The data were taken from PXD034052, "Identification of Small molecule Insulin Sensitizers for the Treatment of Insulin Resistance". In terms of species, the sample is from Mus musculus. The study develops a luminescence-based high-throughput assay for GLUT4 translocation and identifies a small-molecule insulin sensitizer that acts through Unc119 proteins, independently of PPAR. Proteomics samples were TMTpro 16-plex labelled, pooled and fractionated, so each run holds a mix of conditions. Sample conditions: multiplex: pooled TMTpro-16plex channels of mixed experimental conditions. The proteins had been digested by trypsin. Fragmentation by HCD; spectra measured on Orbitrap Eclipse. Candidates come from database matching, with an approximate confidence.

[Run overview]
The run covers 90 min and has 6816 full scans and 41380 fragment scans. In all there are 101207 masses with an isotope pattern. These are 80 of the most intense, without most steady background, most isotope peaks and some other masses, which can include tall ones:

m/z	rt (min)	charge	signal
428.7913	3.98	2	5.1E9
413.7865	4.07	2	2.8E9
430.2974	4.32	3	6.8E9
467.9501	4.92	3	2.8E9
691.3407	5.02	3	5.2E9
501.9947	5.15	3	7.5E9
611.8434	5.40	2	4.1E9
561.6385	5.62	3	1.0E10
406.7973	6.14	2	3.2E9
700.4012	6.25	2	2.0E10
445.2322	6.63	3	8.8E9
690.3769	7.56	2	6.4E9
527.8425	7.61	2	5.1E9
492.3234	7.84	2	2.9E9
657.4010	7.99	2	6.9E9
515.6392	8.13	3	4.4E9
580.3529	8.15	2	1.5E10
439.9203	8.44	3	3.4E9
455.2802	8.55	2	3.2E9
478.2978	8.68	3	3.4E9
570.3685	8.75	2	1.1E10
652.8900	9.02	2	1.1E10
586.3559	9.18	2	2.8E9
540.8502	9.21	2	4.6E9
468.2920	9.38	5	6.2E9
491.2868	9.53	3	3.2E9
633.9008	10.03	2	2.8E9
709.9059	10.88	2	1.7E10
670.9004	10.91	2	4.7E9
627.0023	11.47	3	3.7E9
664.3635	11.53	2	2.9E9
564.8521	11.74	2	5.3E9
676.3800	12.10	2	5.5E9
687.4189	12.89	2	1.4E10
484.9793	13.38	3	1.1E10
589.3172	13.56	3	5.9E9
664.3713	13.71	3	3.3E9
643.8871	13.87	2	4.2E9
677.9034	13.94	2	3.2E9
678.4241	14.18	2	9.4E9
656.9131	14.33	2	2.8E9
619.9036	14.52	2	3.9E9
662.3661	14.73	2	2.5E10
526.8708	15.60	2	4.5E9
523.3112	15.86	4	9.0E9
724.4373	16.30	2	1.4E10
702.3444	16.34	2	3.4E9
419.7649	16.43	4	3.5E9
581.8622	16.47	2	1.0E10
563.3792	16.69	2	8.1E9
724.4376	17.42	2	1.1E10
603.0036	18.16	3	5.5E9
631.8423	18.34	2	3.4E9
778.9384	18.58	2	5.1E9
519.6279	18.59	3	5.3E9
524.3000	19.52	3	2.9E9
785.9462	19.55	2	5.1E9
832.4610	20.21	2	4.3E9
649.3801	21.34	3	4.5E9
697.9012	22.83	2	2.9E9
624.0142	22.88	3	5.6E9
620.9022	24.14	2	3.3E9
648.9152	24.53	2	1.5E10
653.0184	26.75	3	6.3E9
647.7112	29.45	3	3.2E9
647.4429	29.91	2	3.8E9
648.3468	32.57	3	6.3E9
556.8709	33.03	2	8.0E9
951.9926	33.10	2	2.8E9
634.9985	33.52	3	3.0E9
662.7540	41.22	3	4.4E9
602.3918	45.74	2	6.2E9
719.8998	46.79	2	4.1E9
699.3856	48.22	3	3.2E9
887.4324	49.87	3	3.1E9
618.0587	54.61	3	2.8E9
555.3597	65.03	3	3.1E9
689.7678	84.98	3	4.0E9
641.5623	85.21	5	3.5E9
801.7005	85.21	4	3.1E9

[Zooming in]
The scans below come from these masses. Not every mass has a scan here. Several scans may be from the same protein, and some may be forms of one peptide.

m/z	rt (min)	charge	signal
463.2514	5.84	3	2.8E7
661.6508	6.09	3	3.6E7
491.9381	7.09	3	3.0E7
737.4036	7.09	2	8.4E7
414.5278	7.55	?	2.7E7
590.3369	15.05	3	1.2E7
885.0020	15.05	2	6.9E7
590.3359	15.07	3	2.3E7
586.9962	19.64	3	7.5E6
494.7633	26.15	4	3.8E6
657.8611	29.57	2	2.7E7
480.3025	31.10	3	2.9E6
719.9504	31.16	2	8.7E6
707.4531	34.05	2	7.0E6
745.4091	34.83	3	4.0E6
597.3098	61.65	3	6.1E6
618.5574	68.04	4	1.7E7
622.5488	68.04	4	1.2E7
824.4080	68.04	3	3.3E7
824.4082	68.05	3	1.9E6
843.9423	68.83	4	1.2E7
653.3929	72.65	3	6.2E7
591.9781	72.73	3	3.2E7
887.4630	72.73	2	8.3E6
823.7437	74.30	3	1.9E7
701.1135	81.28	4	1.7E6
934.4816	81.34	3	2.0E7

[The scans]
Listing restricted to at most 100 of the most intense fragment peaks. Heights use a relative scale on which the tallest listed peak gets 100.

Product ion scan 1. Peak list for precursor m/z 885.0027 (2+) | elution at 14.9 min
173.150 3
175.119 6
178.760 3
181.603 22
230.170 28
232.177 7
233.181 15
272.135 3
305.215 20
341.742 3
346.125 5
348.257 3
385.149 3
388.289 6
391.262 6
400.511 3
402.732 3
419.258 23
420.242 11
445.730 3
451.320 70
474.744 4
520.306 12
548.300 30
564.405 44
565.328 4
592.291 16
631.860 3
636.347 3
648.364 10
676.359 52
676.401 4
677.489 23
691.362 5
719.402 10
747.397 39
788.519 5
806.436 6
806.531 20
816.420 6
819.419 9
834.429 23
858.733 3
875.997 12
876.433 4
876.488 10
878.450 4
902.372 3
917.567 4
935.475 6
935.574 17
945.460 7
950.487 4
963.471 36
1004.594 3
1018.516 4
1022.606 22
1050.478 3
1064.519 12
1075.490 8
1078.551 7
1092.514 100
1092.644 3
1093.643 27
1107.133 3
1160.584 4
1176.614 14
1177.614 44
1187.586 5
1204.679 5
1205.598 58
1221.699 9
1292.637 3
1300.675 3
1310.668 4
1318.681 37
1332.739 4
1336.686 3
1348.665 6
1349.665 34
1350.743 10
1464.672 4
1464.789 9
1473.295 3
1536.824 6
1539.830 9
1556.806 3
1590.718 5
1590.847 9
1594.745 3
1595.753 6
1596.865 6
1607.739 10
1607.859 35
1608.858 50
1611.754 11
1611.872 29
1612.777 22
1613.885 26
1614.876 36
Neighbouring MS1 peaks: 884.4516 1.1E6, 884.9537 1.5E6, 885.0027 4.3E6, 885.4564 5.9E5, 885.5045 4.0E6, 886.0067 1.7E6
Assigned peaks: 305.215 whole tag, 346.125 int(SEE), 391.262 a1, 419.258 b1, 451.320 y1, 520.306 a2, 548.300 b2, 564.405 y2, 648.364 a3, 676.359 b3, 677.489 y3, 719.402 a4, 747.397 b4, 788.519 y4-H2O, 806.436 a5, 806.531 y4, 816.420 b5-H2O, 834.429 b5, 875.997 prec-H2O 2+, 876.488 prec-NH3 2+, 917.567 y5-H2O, 935.475 a6, 935.574 y5, 945.460 b6-H2O, 963.471 b6, 1004.594 y6-H2O, 1022.606 y6, 1064.519 a7, 1075.490 b7-NH3, 1092.514 b7, 1093.643 y7, 1187.586 b8-H2O, 1204.679 y8-NH3, 1205.598 b8, 1221.699 y8, 1300.675 b9-H2O, 1318.681 b9, 1332.739 y9-H2O, 1350.743 y9
Possible peptides: {"(tmtpro)-NEQASEEILK(tmtpro)": 0.99}
Protein: Protein SET (Set, Q9EQU5)

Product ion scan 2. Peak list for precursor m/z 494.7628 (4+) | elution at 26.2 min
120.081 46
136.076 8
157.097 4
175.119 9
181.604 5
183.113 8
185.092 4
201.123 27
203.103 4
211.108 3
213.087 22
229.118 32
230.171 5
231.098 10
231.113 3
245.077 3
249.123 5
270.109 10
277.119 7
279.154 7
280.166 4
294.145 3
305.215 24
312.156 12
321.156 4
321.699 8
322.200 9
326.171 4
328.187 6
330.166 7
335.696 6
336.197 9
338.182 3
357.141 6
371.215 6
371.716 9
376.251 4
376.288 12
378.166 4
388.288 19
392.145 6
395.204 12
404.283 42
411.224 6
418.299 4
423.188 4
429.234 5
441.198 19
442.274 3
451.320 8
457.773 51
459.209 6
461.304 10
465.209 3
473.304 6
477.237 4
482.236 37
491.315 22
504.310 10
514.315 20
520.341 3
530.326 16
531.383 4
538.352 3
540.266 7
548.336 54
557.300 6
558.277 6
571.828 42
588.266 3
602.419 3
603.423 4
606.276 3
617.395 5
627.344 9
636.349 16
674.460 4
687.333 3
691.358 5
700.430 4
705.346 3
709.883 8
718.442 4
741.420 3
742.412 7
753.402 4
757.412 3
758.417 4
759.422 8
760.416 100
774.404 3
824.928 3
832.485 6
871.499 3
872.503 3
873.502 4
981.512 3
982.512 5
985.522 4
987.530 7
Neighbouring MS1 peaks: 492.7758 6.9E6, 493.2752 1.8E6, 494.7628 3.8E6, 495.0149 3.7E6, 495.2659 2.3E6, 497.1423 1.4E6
Assigned peaks: 120.081 immonium F, 136.076 immonium Y, 175.119 y1, 201.123 a2, 211.108 b2-H2O, 229.118 b2, 305.215 whole tag, 312.156 int(EVT-H2O), 321.156 y2-NH3, 328.187 b3, 330.166 int(EVT), 338.182 y2, 378.166 int(TEF), 392.145 int(FED), 395.204 y3, 411.224 b4-H2O, 429.234 b4, 457.773 y5 2+, 459.209 int(EVTE), 465.209 y4-NH3, 477.237 int(VTEF), 482.236 y4, 514.315 y6 2+, 540.266 b5-H2O, 558.277 b5, 571.828 y7 2+, 627.344 y8-H2O 2+, 636.349 y8 2+, 687.333 b6-H2O, 705.346 b6, 709.883 y9 2+, 774.404 y10 2+, 824.928 y11 2+
Possible peptides: {"VEVTEFEDIK(tmtpro)SGYR": 0.99}
Protein: Protein SET (Set, Q9EQU5)

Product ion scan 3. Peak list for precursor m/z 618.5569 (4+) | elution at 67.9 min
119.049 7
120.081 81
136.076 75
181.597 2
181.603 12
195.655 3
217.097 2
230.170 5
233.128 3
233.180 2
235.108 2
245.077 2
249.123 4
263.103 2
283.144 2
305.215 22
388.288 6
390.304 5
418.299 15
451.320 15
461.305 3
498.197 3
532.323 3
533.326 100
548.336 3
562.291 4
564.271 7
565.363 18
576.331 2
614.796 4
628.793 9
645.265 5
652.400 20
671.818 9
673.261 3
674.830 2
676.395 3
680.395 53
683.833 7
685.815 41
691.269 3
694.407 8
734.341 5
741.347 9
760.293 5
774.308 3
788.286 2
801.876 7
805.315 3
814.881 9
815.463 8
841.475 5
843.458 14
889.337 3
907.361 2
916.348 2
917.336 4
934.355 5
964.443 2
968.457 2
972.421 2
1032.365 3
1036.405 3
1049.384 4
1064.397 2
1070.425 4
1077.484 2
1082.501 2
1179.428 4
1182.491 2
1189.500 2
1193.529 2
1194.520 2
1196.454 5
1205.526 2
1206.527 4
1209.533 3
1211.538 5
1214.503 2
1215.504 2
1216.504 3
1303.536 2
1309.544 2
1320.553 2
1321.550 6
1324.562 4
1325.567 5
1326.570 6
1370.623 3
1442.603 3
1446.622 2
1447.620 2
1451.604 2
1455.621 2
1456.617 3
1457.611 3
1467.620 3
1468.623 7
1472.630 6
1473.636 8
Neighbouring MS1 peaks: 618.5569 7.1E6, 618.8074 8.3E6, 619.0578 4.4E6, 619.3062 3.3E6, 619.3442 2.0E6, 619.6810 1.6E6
Assigned peaks: 120.081 immonium F, 136.076 immonium Y, 235.108 int(DF-CO), 263.103 int(DF), 305.215 whole tag, 390.304 a1, 418.299 b1, 451.320 y1, 533.326 b2, 548.336 y2-NH3, 565.363 y2, 652.400 a3, 674.830 y8-H2O 2+, 676.395 y3-H2O, 680.395 b3, 683.833 y8 2+, 694.407 y3, 741.347 y9 2+, 814.881 y10 2+, 815.463 a4, 841.475 y4, 843.458 b4, 1370.623 b8
Possible peptides: {"(tmtpro)-IDFYFDENPYFENK(tmtpro) with a sodium ion in place of a proton (+21.982 Da) (unlocalised)": 0.90}
Protein: Protein SET (Set, Q9EQU5)

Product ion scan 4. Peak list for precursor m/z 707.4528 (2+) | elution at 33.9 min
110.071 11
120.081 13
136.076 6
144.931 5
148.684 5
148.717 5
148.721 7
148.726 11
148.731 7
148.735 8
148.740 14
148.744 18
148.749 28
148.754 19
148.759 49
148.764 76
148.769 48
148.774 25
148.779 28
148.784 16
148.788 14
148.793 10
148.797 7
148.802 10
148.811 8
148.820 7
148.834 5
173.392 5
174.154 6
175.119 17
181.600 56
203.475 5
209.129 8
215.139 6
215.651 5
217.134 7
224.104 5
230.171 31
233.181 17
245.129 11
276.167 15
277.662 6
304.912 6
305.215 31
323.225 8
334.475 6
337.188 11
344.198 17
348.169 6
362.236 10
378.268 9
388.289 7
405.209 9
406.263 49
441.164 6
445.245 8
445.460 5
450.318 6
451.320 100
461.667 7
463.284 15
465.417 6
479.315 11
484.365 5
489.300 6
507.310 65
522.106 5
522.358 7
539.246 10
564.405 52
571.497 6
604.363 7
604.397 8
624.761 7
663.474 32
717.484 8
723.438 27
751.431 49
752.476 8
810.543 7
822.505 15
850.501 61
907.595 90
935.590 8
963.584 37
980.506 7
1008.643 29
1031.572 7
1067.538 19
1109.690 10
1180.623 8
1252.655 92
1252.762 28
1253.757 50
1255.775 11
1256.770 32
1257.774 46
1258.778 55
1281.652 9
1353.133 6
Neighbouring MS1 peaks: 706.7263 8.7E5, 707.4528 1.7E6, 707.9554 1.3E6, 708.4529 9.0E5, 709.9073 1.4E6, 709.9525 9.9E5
Assigned peaks: 120.081 immonium F, 305.215 whole tag, 344.198 int(PFV), 378.268 a1, 406.263 b1, 445.245 int(TPFV), 451.320 y1, 479.315 a2, 489.300 b2-H2O, 507.310 b2, 564.405 y2, 604.363 b3, 663.474 y3, 723.438 a4, 751.431 b4, 810.543 y4, 822.505 a5, 850.501 b5, 907.595 y5, 935.590 a6, 963.584 b6, 1008.643 y6
Possible peptides: {"(tmtpro)-TTPFVIK(tmtpro)": 0.98}
Protein: Interferon alpha/beta receptor 2 (Ifnar2, O35664)

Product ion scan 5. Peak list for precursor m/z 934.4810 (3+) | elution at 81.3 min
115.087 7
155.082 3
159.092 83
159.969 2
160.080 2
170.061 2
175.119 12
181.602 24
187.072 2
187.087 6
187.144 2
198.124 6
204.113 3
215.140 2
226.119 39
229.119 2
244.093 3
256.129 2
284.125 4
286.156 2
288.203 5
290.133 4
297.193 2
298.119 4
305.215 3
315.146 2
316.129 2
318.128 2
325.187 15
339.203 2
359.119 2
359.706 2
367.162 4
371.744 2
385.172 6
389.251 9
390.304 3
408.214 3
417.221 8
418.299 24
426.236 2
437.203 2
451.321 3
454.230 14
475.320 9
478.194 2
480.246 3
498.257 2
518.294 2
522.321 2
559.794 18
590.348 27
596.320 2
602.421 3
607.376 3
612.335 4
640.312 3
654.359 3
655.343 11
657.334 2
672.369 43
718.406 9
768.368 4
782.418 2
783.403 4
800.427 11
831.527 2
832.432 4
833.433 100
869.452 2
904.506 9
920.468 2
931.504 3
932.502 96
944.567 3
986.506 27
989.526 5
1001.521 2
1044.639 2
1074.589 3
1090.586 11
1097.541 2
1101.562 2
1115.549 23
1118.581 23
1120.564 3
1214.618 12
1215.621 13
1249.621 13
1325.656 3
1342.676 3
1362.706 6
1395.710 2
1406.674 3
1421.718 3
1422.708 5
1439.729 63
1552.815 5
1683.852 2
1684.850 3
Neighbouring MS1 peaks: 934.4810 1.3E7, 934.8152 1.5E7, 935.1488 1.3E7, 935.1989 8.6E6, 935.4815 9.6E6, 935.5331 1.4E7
Assigned peaks: 155.082 int(PG), 159.092 immonium W, 175.119 y1, 187.072 int(GE), 187.144 int(TL-CO), 198.124 int(PQ-CO), 215.140 int(TL), 226.119 int(PQ), 229.119 int(VE), 244.093 int(DQ), 284.125 int(PGE), 286.156 int(VW), 288.203 y2, 290.133 int(WM-CO), 298.119 int(EW-H2O), 305.215 whole tag, 315.146 int(WQ), 316.129 int(EW), 318.128 int(WM), 325.187 int(PQV), 339.203 int(LPQ), 359.119 int(DQD), 385.172 int(PGET), 389.251 y3, 390.304 a1, 418.299 b1, 454.230 int(PQVE), 475.320 b2, 498.257 int(PGETL), 518.294 y4, 590.348 b3, 640.312 int(PQVEW), 654.359 y6-H2O, 655.343 y6-NH3, 672.369 y6, 718.406 b4, 768.368 int(PQVEWQ), 782.418 y7-H2O, 783.403 y7-NH3, 800.427 y7, 833.433 b5, 904.506 a6, 932.502 b6, 986.506 y8, 1090.586 a7, 1097.541 y9-H2O, 1101.562 b7-NH3, 1115.549 y9, 1118.581 b7, 1214.618 y10, 1215.621 y10 isotope, 1249.621 b8, 1325.656 y11-NH3, 1342.676 y11, 1362.706 b9, 1421.718 y12-H2O, 1422.708 y12-NH3, 1439.729 y12, 1552.815 y13, 1683.852 y14, 1684.850 y14 isotope
Possible peptides: {"(tmtpro)-LGDQDVWMLPQVEWQPGETLR": 0.99}
Protein: Large ribosomal subunit protein mL46 (Mrpl46, Q9EQI8)
Looks chimeric with: (tmtpro)-ILATGANVILTTGGIDDM(ox)YLK(tmtpro), 3+, precursor 935.20. Ions: 451.321 y1, 602.421 b3, 831.527 b6, 989.526 y5, 1044.639 b8

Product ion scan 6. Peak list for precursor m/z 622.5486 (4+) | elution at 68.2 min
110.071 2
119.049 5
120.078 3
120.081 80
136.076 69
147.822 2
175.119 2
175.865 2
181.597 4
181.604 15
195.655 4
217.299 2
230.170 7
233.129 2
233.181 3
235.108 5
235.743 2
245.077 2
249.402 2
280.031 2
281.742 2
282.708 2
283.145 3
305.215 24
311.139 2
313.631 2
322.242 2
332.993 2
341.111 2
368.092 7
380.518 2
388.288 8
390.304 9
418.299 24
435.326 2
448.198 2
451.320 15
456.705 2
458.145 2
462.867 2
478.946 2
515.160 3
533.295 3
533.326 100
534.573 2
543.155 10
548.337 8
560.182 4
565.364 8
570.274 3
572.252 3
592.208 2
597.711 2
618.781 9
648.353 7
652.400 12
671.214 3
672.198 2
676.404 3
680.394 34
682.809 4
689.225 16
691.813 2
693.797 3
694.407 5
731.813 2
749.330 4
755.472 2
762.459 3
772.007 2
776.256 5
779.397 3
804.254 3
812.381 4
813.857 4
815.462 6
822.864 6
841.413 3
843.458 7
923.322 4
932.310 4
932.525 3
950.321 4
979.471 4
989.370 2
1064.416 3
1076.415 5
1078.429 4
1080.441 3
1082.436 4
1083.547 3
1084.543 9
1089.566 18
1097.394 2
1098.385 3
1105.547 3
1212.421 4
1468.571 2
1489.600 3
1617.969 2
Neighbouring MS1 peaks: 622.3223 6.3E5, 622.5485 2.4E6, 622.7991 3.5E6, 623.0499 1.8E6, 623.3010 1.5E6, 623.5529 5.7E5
Against scan 3, the neutral mass is about 15.97 Da heavier. The peaks in common include scan 3's b1, b2, b3, b4, y1, y2 and y3. Shifted by that mass, divided by the ion's charge: scan 3's y8 2+ to 691.813, y9 2+ to 749.330, y10 2+ to 822.864.
Assigned peaks: 120.081 immonium F, 136.076 immonium Y, 283.145 int(FY-CO), 305.215 whole tag, 311.139 int(FY), 390.304 a1, 418.299 b1, 451.320 y1, 533.326 b2, 548.337 y2-NH3, 565.364 y2, 652.400 a3, 680.394 b3, 682.809 y8-H2O 2+, 691.813 y8 2+, 694.407 y3, 749.330 y9 2+, 813.857 y10-H2O 2+, 815.462 a4, 822.864 y10 2+, 843.458 b4, 1105.547 b6
Possible peptides: {"(tmtpro)-IDFYFDENPYFENK(tmtpro), carrying a calcium ion in place of two protons (+37.947 Da) at an undetermined site": 0.90}
Protein: Protein SET (Set, Q9EQU5)

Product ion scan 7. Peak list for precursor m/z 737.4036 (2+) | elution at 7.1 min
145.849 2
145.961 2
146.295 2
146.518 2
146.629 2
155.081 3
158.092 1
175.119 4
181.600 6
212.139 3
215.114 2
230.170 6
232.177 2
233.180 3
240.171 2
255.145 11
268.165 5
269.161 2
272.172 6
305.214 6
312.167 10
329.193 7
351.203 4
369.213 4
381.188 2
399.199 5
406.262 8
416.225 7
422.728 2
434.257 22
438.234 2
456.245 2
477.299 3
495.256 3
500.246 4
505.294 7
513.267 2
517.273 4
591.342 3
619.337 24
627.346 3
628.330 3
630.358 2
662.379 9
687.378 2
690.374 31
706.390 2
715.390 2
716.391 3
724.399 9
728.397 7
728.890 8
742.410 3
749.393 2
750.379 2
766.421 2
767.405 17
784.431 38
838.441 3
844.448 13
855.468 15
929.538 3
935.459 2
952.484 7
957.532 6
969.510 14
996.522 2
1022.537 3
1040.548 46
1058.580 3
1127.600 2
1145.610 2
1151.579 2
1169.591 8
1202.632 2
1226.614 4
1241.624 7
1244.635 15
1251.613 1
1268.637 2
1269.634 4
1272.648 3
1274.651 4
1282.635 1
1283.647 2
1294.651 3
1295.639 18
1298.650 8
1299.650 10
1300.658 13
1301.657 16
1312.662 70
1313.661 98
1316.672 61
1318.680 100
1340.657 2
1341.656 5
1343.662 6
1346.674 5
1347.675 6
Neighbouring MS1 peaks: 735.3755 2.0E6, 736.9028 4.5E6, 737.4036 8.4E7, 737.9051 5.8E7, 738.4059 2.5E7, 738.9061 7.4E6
Assigned peaks: 158.092 y1-NH3, 175.119 y1, 255.145 y2-NH3, 268.165 int(PGL), 272.172 y2, 305.214 whole tag, 312.167 y3-NH3, 329.193 y3, 369.213 int(PGLT), 399.199 y4-NH3, 406.262 a1, 416.225 y4, 434.257 b1, 456.245 int(PGLTS), 477.299 a2, 500.246 y5-NH3, 505.294 b2, 513.267 int(PGLTSG), 517.273 y5, 591.342 a3, 619.337 b3, 630.358 y6, 662.379 a4, 687.378 y7, 690.374 b4, 728.397 prec-H2O 2+, 728.890 prec-NH3 2+, 766.421 y8-H2O, 767.405 y8-NH3, 784.431 y8, 838.441 y9-NH3, 844.448 b6, 855.468 y9, 929.538 a7, 952.484 y10-NH3, 957.532 b7, 969.510 y10, 1022.537 y11-H2O, 1040.548 y11, 1058.580 b8, 1127.600 b9-H2O, 1145.610 b9, 1202.632 b10
Possible peptides: {"(tmtpro)-EANAPGLTSGPR": 0.99}
Protein: Formylglycine-generating enzyme (Sumf1, Q8R0F3)

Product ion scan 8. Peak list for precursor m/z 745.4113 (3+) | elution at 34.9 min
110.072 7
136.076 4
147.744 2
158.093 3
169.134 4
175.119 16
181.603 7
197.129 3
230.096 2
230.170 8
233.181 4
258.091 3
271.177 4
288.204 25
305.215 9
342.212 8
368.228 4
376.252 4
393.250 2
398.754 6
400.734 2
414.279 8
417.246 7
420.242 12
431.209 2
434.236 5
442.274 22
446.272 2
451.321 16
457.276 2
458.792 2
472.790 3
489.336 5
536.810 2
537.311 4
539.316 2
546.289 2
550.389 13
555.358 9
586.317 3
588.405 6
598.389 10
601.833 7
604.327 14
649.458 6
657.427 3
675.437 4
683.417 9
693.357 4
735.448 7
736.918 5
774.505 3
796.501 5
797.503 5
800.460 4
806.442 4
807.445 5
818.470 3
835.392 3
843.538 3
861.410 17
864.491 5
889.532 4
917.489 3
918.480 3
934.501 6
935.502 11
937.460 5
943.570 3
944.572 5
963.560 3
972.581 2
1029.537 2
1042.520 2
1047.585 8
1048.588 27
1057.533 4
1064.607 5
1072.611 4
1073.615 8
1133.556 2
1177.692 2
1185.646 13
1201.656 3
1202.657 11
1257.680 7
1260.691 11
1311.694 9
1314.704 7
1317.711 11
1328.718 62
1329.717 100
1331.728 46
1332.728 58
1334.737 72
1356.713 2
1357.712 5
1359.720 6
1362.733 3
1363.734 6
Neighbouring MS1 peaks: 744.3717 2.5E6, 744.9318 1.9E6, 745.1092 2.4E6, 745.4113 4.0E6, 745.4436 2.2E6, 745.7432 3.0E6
Assigned peaks: 110.072 immonium H, 305.215 whole tag, 368.228 y3 2+, 420.242 b1, 451.321 y1, 586.317 b3-H2O, 598.389 y2, 604.327 b3, 735.448 y3, 807.445 y11-NH3 2+, 861.410 b5, 864.491 y4, 963.560 y5, 1029.537 a7, 1047.585 y6-NH3, 1057.533 b7, 1064.607 y6, 1177.692 y7
Possible peptides: {"(tmtpro)-DPSPC(cam)PVITVEHFK(tmtpro)": 0.90}
Protein: AP2 associated kinase 1 (Aak1, A0A571BEI2)

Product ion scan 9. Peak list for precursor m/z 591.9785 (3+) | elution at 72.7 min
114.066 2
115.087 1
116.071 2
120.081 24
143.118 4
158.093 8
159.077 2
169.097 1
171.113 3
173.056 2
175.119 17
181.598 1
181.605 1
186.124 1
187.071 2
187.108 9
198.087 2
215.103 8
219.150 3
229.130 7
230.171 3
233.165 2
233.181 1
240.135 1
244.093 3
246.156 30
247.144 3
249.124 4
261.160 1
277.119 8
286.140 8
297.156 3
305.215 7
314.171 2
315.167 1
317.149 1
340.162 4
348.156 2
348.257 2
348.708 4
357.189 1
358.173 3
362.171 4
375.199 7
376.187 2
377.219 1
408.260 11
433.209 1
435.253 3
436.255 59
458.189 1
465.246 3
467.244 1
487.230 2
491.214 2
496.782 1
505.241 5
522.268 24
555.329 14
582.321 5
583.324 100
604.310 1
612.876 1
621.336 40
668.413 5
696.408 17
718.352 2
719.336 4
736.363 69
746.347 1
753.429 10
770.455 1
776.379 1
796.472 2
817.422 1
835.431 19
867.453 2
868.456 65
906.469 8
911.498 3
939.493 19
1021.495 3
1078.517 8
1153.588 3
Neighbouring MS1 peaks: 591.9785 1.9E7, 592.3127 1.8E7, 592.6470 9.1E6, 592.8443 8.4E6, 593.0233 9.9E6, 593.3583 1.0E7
Assigned peaks: 120.081 immonium F, 143.118 int(LG-CO), 158.093 y1-NH3, 159.077 int(DA-CO), 171.113 int(LG), 173.056 int(GD), 175.119 y1, 187.071 int(DA), 187.108 int(VD-CO), 215.103 int(VD), 219.150 int(VF-CO), 229.130 y2-NH3, 233.165 int(FL-CO), 244.093 int(GDA), 246.156 y2, 247.144 int(VF), 249.124 int(FE-CO), 261.160 int(FL), 277.119 int(FE), 286.140 int(LGD), 305.215 whole tag, 314.171 int(VDV), 348.156 int(FEA), 357.189 y3-H2O, 358.173 y3-NH3, 362.171 int(DVF), 375.199 y3, 376.187 int(VFE), 408.260 a1, 433.209 int(FLGD), 436.255 b1, 491.214 int(DVFE), 505.241 y4-NH3, 522.268 y4, 555.329 a2, 583.324 b2, 604.310 y5-NH3, 621.336 y5, 668.413 a3, 696.408 b3, 718.352 y6-H2O, 719.336 y6-NH3, 736.363 y6, 753.429 b4, 817.422 y7-H2O, 835.431 y7, 868.456 b5, 906.469 y8, 911.498 a6, 939.493 b6, 1021.495 y9, 1078.517 y10, 1153.588 b8
Possible peptides: {"(tmtpro)-MFLGDAVDVFEAR": 0.99}
Protein: Nucleoporin p58/p45 (Nup58, Q8R332)

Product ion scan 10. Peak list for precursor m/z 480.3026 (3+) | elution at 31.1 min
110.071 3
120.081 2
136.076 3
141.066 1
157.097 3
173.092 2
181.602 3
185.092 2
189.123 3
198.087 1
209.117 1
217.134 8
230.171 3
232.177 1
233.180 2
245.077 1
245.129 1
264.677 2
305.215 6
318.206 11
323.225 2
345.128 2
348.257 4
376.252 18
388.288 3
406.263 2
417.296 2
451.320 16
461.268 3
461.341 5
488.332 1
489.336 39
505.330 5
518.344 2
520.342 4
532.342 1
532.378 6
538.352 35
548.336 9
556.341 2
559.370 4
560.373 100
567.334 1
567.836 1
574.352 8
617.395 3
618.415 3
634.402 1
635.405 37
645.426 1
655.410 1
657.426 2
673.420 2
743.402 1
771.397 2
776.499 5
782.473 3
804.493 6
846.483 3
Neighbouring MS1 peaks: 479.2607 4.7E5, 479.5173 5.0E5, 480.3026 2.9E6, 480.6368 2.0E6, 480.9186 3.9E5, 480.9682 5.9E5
Assigned peaks: 120.081 immonium F, 157.097 int(PS-CO), 185.092 int(PS), 217.134 int(PF-CO), 245.129 int(PF), 305.215 whole tag, 318.206 y3 2+, 348.257 a1, 376.252 b1, 451.320 y1, 461.341 a2, 489.336 b2, 520.342 y2-H2O, 532.378 a3, 538.352 y2, 560.373 b3, 617.395 y3-H2O, 635.405 y3, 657.426 b4, 776.499 a5, 782.473 y4, 804.493 b5
Possible peptides: {"(tmtpro)-ALAPFPSK(tmtpro)": 0.99}
Protein: AP2 associated kinase 1 (Aak1, A0A571BEI2)

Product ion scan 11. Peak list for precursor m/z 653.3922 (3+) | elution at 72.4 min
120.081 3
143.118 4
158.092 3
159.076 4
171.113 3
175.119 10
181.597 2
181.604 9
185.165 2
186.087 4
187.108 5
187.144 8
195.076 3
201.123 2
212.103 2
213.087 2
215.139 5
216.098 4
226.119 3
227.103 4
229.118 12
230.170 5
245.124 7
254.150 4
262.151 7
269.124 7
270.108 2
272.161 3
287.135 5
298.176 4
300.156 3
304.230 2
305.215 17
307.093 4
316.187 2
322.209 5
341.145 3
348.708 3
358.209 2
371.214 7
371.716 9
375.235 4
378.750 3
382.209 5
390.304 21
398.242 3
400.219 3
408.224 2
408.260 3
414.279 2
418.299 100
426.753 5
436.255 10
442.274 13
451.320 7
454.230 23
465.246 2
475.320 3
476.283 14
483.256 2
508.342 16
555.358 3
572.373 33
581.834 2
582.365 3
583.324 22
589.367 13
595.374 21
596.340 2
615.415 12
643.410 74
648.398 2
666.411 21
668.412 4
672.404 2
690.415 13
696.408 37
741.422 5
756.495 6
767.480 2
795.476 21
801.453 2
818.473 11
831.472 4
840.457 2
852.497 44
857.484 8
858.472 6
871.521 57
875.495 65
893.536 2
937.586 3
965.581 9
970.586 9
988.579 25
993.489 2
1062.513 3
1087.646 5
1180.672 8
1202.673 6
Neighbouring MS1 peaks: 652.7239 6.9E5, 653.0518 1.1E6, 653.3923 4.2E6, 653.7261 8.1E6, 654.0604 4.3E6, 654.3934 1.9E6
Assigned peaks: 143.118 int(IG-CO), 158.092 y1-NH3, 171.113 int(IG), 175.119 y1, 186.087 int(GQ), 187.144 int(TI-CO), 201.123 int(IS), 215.139 int(TI), 226.119 int(PGA), 229.118 int(ID), 245.124 y2-NH3, 262.151 y2, 269.124 int(GQT-H2O), 287.135 int(GQT), 298.176 int(TIT-H2O), 300.156 int(AID), 305.215 whole tag, 316.187 int(TIT), 358.209 y3-NH3, 375.235 y3, 390.304 a1, 398.242 int(VIGQ), 400.219 int(IGQT), 418.299 b1, 454.230 int(PGAID), 476.283 y4, 572.373 b3, 589.367 y5, 615.415 a4, 643.410 b4, 672.404 y6-H2O, 690.415 y6, 756.495 b5, 801.453 y7-NH3, 818.473 y7, 857.484 y8-H2O, 858.472 y8-NH3, 871.521 b6, 875.495 y8, 970.586 b7, 988.579 y9, 1087.646 y10, 1202.673 y11
Possible peptides: {"(tmtpro)-LPGAIDVIGQTITISR": 0.99}
Protein: Pre-mRNA 3'-end-processing factor FIP1 (Fip1l1, Q9D824)

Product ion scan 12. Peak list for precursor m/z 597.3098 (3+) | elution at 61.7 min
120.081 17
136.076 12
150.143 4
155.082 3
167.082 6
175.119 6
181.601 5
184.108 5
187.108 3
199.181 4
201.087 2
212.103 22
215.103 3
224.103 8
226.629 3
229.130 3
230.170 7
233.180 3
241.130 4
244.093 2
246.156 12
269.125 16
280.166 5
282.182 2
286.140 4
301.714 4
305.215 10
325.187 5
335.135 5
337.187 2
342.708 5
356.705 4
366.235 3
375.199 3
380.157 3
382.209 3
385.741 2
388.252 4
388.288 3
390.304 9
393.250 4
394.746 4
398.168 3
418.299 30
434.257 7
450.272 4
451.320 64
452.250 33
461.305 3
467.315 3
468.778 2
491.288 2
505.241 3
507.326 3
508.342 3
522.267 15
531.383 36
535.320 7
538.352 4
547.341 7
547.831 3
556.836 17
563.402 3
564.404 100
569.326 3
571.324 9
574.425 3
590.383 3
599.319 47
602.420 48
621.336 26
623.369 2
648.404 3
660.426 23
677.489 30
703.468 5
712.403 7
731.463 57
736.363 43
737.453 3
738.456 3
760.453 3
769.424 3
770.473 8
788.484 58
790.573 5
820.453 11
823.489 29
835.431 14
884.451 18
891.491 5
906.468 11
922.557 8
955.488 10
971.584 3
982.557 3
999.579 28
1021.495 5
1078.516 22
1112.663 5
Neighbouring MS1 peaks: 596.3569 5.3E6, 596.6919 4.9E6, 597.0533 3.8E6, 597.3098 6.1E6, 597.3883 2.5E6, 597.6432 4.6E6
Compared with scan 9, the neutral mass is about 15.99 Da heavier. The peaks in common include scan 9's y3, y4, y5, y6, y7, y8, y9 and y10. Shifted by that mass: scan 9's b1 to 452.250, b2 to 599.319, b3 to 712.403, b4 to 769.424, b5 to 884.451.
Assigned peaks: 120.081 immonium F, 175.119 y1, 229.130 y2-NH3, 244.093 int(GDA), 246.156 y2, 286.140 int(LGD), 305.215 whole tag, 375.199 y3, 452.250 b1, 505.241 y4-NH3, 522.267 y4, 535.320 b2-CH4SO, 571.324 a2, 599.319 b2, 621.336 y5, 648.404 b3-CH4SO, 712.403 b3, 736.363 y6, 769.424 b4, 820.453 b5-CH4SO, 835.431 y7, 884.451 b5, 891.491 b6-CH4SO, 906.468 y8, 955.488 b6, 1021.495 y9, 1078.516 y10
Possible peptides: {"(tmtpro)-M(ox)FLGDAVDVFEAR": 0.99}
Protein: Nucleoporin p58/p45 (Nup58, Q8R332)

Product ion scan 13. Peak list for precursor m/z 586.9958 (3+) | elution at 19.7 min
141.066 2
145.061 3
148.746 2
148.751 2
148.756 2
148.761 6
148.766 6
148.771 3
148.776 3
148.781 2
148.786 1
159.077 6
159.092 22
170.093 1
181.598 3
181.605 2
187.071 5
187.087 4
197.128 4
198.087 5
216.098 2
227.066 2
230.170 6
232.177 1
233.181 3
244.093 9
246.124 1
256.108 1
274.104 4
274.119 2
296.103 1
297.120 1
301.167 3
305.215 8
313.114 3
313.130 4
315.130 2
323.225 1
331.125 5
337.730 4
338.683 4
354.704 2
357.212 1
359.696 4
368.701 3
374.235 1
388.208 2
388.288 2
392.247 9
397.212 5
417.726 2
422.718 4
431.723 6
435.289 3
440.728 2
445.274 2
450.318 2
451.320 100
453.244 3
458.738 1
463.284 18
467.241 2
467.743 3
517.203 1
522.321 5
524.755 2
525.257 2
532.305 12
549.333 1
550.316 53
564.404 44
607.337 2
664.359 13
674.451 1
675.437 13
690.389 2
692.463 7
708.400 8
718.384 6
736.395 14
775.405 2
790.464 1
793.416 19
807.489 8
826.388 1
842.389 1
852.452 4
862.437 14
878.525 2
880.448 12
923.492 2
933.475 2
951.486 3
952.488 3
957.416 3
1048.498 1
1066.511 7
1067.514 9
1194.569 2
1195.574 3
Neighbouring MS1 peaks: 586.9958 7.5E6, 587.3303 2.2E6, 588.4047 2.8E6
Assigned peaks: 141.066 int(AS-H2O), 145.061 int(GS), 159.077 int(AS), 159.092 immonium W, 187.071 int(AD), 198.087 int(GSA-H2O), 216.098 int(GSA), 244.093 int(DQ), 246.124 int(SW-CO), 256.108 int(SW-H2O), 274.104 int(SAD), 274.119 int(SW), 305.215 whole tag, 315.130 int(ADQ), 331.125 int(GSAD), 392.247 b1, 435.289 a2, 445.274 b2-H2O, 451.320 y1, 463.284 b2, 522.321 a3, 532.305 b3-H2O, 550.316 b3, 564.404 y2, 674.451 y3-H2O, 675.437 y3-NH3, 692.463 y3, 708.400 a4, 718.384 b4-H2O, 736.395 b4, 775.405 b5-H2O, 790.464 y4-NH3, 793.416 b5, 807.489 y4, 852.452 a6, 862.437 b6-H2O, 878.525 y5, 880.448 b6, 923.492 a7, 933.475 b7-H2O, 951.486 b7, 952.488 b7 isotope, 1048.498 b8-H2O, 1066.511 b8, 1067.514 b8 isotope, 1194.569 b9, 1195.574 b9 isotope
Possible peptides: {"(tmtpro)-SASWGSADQLK(tmtpro) picked at isotope +1": 0.99}
Protein: Glucocorticoid-induced transcript 1 protein (Glcci1, Q8K3I9)

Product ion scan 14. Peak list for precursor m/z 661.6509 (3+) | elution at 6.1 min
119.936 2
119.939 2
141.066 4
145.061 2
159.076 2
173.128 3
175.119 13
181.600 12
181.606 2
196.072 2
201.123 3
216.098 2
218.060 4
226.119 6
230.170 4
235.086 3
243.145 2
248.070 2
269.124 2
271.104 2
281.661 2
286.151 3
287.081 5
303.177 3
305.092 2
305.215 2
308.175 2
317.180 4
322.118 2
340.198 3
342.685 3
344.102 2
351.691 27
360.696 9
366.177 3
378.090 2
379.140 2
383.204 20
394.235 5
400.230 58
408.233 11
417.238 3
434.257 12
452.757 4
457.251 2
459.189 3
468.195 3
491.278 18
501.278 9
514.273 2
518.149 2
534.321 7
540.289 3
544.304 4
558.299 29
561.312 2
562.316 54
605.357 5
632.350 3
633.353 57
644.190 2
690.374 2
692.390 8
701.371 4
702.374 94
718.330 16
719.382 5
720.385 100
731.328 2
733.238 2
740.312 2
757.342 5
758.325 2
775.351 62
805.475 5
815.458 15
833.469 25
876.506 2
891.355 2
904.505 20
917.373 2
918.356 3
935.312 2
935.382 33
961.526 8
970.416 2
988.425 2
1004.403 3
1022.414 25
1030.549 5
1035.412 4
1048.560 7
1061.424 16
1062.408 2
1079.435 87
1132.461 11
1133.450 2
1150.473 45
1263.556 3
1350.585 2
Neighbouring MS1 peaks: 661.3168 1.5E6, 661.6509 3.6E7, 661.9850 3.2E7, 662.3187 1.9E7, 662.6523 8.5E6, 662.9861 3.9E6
Assigned peaks: 141.066 int(AS-H2O), 145.061 int(GS), 159.076 int(AS), 173.128 int(SL-CO), 175.119 y1, 201.123 int(SL), 216.098 int(AGS), 218.060 int(C(cam)G), 226.119 int(PQ), 248.070 int(SC(cam)), 286.151 y2-NH3, 287.081 int(GSC(cam)-H2O), 303.177 y2, 305.092 int(GSC(cam)), 305.215 whole tag, 378.090 int(C(cam)GC(cam)), 383.204 y3-NH3, 400.230 y3, 434.257 b1, 459.189 y8-H2O 2+, 468.195 y8 2+, 491.278 b2, 501.278 y4, 534.321 a3, 540.289 y5-H2O, 544.304 b3-H2O, 558.299 y5, 562.316 b3, 605.357 a4, 633.353 b4, 692.390 a5, 702.374 b5-H2O, 718.330 y6, 720.385 b5, 757.342 y7-H2O, 758.325 y7-NH3, 775.351 y7, 805.475 a6, 815.458 b6-H2O, 833.469 b6, 876.506 a7, 904.505 b7, 917.373 y8-H2O, 918.356 y8-NH3, 935.382 y8, 961.526 b8, 1004.403 y9-H2O, 1022.414 y9, 1030.549 b9-H2O, 1048.560 b9, 1061.424 y10-H2O, 1062.408 y10-NH3, 1079.435 y10, 1132.461 y11-H2O, 1133.450 y11-NH3, 1150.473 y11, 1263.556 y12, 1350.585 y13
Possible peptides: {"(tmtpro)-EGAASLAGSC(cam)GC(cam)GTPQR": 0.99}
Protein: Formylglycine-generating enzyme (Sumf1, Q8R0F3)

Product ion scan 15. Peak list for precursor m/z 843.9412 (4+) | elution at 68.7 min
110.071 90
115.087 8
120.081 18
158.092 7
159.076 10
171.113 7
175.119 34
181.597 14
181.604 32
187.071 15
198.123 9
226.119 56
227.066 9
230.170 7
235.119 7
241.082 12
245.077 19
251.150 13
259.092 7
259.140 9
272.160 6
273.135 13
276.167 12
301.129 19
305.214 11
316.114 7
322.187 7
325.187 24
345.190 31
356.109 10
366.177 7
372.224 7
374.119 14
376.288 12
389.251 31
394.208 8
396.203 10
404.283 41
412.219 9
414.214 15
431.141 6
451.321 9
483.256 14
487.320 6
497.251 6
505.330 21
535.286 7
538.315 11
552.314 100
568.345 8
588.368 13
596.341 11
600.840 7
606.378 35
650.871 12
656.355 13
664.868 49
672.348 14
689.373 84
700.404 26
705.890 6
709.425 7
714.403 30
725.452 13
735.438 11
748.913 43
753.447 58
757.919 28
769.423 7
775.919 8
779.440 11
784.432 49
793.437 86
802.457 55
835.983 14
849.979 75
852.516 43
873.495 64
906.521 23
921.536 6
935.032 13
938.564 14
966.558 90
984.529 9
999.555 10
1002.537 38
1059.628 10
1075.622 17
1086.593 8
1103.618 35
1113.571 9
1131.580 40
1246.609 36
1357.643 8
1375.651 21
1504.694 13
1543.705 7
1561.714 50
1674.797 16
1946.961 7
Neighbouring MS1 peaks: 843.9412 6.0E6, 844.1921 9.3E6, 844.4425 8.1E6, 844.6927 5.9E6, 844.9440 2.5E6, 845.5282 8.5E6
Assigned peaks: 110.071 immonium H, 120.081 immonium F, 158.092 y1-NH3, 159.076 int(SA), 171.113 int(LG), 175.119 y1, 187.071 int(GE), 198.123 int(PQ-CO), 226.119 int(PQ), 227.066 int(ED-H2O), 235.119 int(HP), 241.082 int(EE-H2O), 245.077 int(ED), 251.150 int(LH), 259.092 int(EE), 259.140 y2-NH3, 272.160 int(SAL), 273.135 int(HY-CO), 276.167 y2, 301.129 int(HY), 305.214 whole tag, 316.114 int(GEE), 322.187 int(ALH), 325.187 int(PQV), 345.190 y5 2+, 356.109 int(EED-H2O), 372.224 y3-NH3, 374.119 int(EED), 376.288 a1, 389.251 y3, 404.283 b1, 412.219 int(PQVS), 414.214 int(LHY), 431.141 int(GEED), 483.256 int(PQVSA), 487.320 b2-H2O, 505.330 b2, 535.286 y4-NH3, 552.314 y4, 588.368 b3-H2O, 596.341 int(PQVSAL), 600.840 b8 2+, 606.378 b3, 656.355 b9-NH3 2+, 664.868 b9 2+, 672.348 y5-NH3, 689.373 y5, 705.890 b10-NH3 2+, 714.403 b10 2+, 725.452 a4, 735.438 b4-H2O, 748.913 b11-H2O 2+, 753.447 b4, 757.919 b11 2+, 793.437 b12 2+, 802.457 y6, 849.979 b13 2+, 852.516 b5, 873.495 y7, 906.521 b14 2+, 935.032 b15 2+, 938.564 a6, 966.558 b6, 984.529 y8-H2O, 999.555 b16 2+, 1002.537 y8, 1075.622 a7, 1086.593 b7-NH3, 1103.618 b7, 1113.571 y9-H2O, 1131.580 y9, 1246.609 y10, 1357.643 y11-H2O, 1375.651 y11, 1504.694 y12, 1543.705 y13-H2O, 1561.714 y13, 1674.797 y14
Possible peptides: {"(tmtpro)-VTTFVNHPQVSALLGEEDEEALHYLTR": 0.99}
Protein: Protein SET (Set, Q9EQU5)

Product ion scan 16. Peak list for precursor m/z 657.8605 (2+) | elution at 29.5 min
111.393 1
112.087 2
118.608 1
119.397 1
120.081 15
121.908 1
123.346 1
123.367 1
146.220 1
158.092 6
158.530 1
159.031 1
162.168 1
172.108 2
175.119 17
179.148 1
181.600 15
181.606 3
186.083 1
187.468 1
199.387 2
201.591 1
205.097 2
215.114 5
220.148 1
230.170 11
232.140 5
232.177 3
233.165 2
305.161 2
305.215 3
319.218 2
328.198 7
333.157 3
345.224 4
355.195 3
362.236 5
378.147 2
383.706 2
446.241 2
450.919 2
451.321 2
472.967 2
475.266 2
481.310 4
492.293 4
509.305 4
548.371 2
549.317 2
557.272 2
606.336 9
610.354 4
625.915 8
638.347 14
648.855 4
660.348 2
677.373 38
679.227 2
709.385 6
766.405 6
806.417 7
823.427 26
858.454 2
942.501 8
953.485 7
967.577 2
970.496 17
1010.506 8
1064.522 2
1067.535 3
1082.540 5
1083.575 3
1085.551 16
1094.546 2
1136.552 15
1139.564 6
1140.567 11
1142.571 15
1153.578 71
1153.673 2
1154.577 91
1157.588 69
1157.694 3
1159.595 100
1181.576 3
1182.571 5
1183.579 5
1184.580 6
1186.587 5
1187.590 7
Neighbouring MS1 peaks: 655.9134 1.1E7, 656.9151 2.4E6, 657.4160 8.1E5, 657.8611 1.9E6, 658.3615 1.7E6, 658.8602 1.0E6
Assigned peaks: 112.087 immonium R-NH3, 120.081 immonium F, 158.092 y1-NH3, 175.119 y1, 215.114 y2-NH3, 232.140 y2, 305.215 whole tag, 328.198 y3-NH3, 333.157 int(AGGF), 345.224 y3, 362.236 b1, 475.266 y4-NH3, 481.310 a2, 492.293 y4, 509.305 b2, 549.317 y5, 606.336 y6, 610.354 a3, 638.347 b3, 648.855 prec-H2O 2+, 660.348 y7-NH3, 677.373 y7, 709.385 b4, 766.405 b5, 806.417 y8, 823.427 b6, 942.501 a7, 953.485 y9, 970.496 b7, 1083.575 b8
Possible peptides: {"(tmtpro)-GFEAGGFLGR": 0.99}
Protein: BTB/POZ domain-containing protein KCTD3 (Kctd3, Q8BFX3)

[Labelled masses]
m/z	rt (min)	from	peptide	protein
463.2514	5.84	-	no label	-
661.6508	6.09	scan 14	(tmtpro)-EGAASLAGSC(cam)GC(cam)GTPQR	Sumf1
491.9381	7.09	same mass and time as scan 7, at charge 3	(tmtpro)-EANAPGLTSGPR	Sumf1
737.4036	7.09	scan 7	(tmtpro)-EANAPGLTSGPR	Sumf1
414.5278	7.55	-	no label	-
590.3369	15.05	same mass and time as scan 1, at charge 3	(tmtpro)-NEQASEEILK(tmtpro)	Set
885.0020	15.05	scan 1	(tmtpro)-NEQASEEILK(tmtpro)	Set
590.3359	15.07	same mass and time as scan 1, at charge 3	(tmtpro)-NEQASEEILK(tmtpro)	Set
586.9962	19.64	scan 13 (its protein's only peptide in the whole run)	(tmtpro)-SASWGSADQLK(tmtpro) picked at isotope +1	Glcci1 (rests on one peptide)
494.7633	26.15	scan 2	VEVTEFEDIK(tmtpro)SGYR	Set
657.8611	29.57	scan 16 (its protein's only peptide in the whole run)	(tmtpro)-GFEAGGFLGR	Kctd3 (rests on one peptide)
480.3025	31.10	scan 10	(tmtpro)-ALAPFPSK(tmtpro)	Aak1
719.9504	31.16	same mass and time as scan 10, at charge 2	(tmtpro)-ALAPFPSK(tmtpro)	Aak1
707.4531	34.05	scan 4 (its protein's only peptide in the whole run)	(tmtpro)-TTPFVIK(tmtpro)	Ifnar2 (rests on one peptide)
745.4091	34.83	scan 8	(tmtpro)-DPSPC(cam)PVITVEHFK(tmtpro)	Aak1
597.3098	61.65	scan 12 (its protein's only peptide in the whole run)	(tmtpro)-M(ox)FLGDAVDVFEAR	Nup58 (rests on one peptide)
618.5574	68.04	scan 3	(tmtpro)-IDFYFDENPYFENK(tmtpro) with a sodium ion in place of a proton (+21.982 Da) (unlocalised)	Set
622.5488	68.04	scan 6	(tmtpro)-IDFYFDENPYFENK(tmtpro) with a calcium ion in place of two protons (+37.947 Da) (unlocalised)	Set
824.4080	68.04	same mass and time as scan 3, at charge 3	(tmtpro)-IDFYFDENPYFENK(tmtpro) + a sodium ion in place of a proton (+21.982 Da) (site open)	Set
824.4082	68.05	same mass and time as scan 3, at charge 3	(tmtpro)-IDFYFDENPYFENK(tmtpro), carrying a sodium ion in place of a proton (+21.982 Da) at an undetermined site	Set
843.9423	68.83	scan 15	(tmtpro)-VTTFVNHPQVSALLGEEDEEALHYLTR	Set
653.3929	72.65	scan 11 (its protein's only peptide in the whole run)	(tmtpro)-LPGAIDVIGQTITISR	Fip1l1 (rests on one peptide)
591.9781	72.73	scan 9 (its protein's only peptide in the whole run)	(tmtpro)-MFLGDAVDVFEAR	Nup58 (rests on one peptide)
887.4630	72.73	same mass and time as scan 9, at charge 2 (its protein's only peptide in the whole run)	(tmtpro)-MFLGDAVDVFEAR	Nup58 (rests on one peptide)
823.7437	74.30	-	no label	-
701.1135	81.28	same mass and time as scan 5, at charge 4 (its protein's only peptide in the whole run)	(tmtpro)-LGDQDVWMLPQVEWQPGETLR	Mrpl46 (rests on one peptide)
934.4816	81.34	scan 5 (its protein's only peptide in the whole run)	(tmtpro)-LGDQDVWMLPQVEWQPGETLR	Mrpl46 (rests on one peptide)

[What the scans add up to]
- Scans 1, 2, 3, 6 and 15: 4 peptides of Protein SET (Set, Q9EQU5). These scans cover residues 58-67 and 95-149 of its 289 residues.
- Scans 7 and 14: 2 peptides of Formylglycine-generating enzyme (Sumf1, Q8R0F3). These scans cover residues 39-55 and 71-82 of its 372 residues.
- Scans 8 and 10: 2 peptides of AP2 associated kinase 1 (Aak1, A0A571BEI2). These scans cover residues 141-154 and 497-504 of its 510 residues.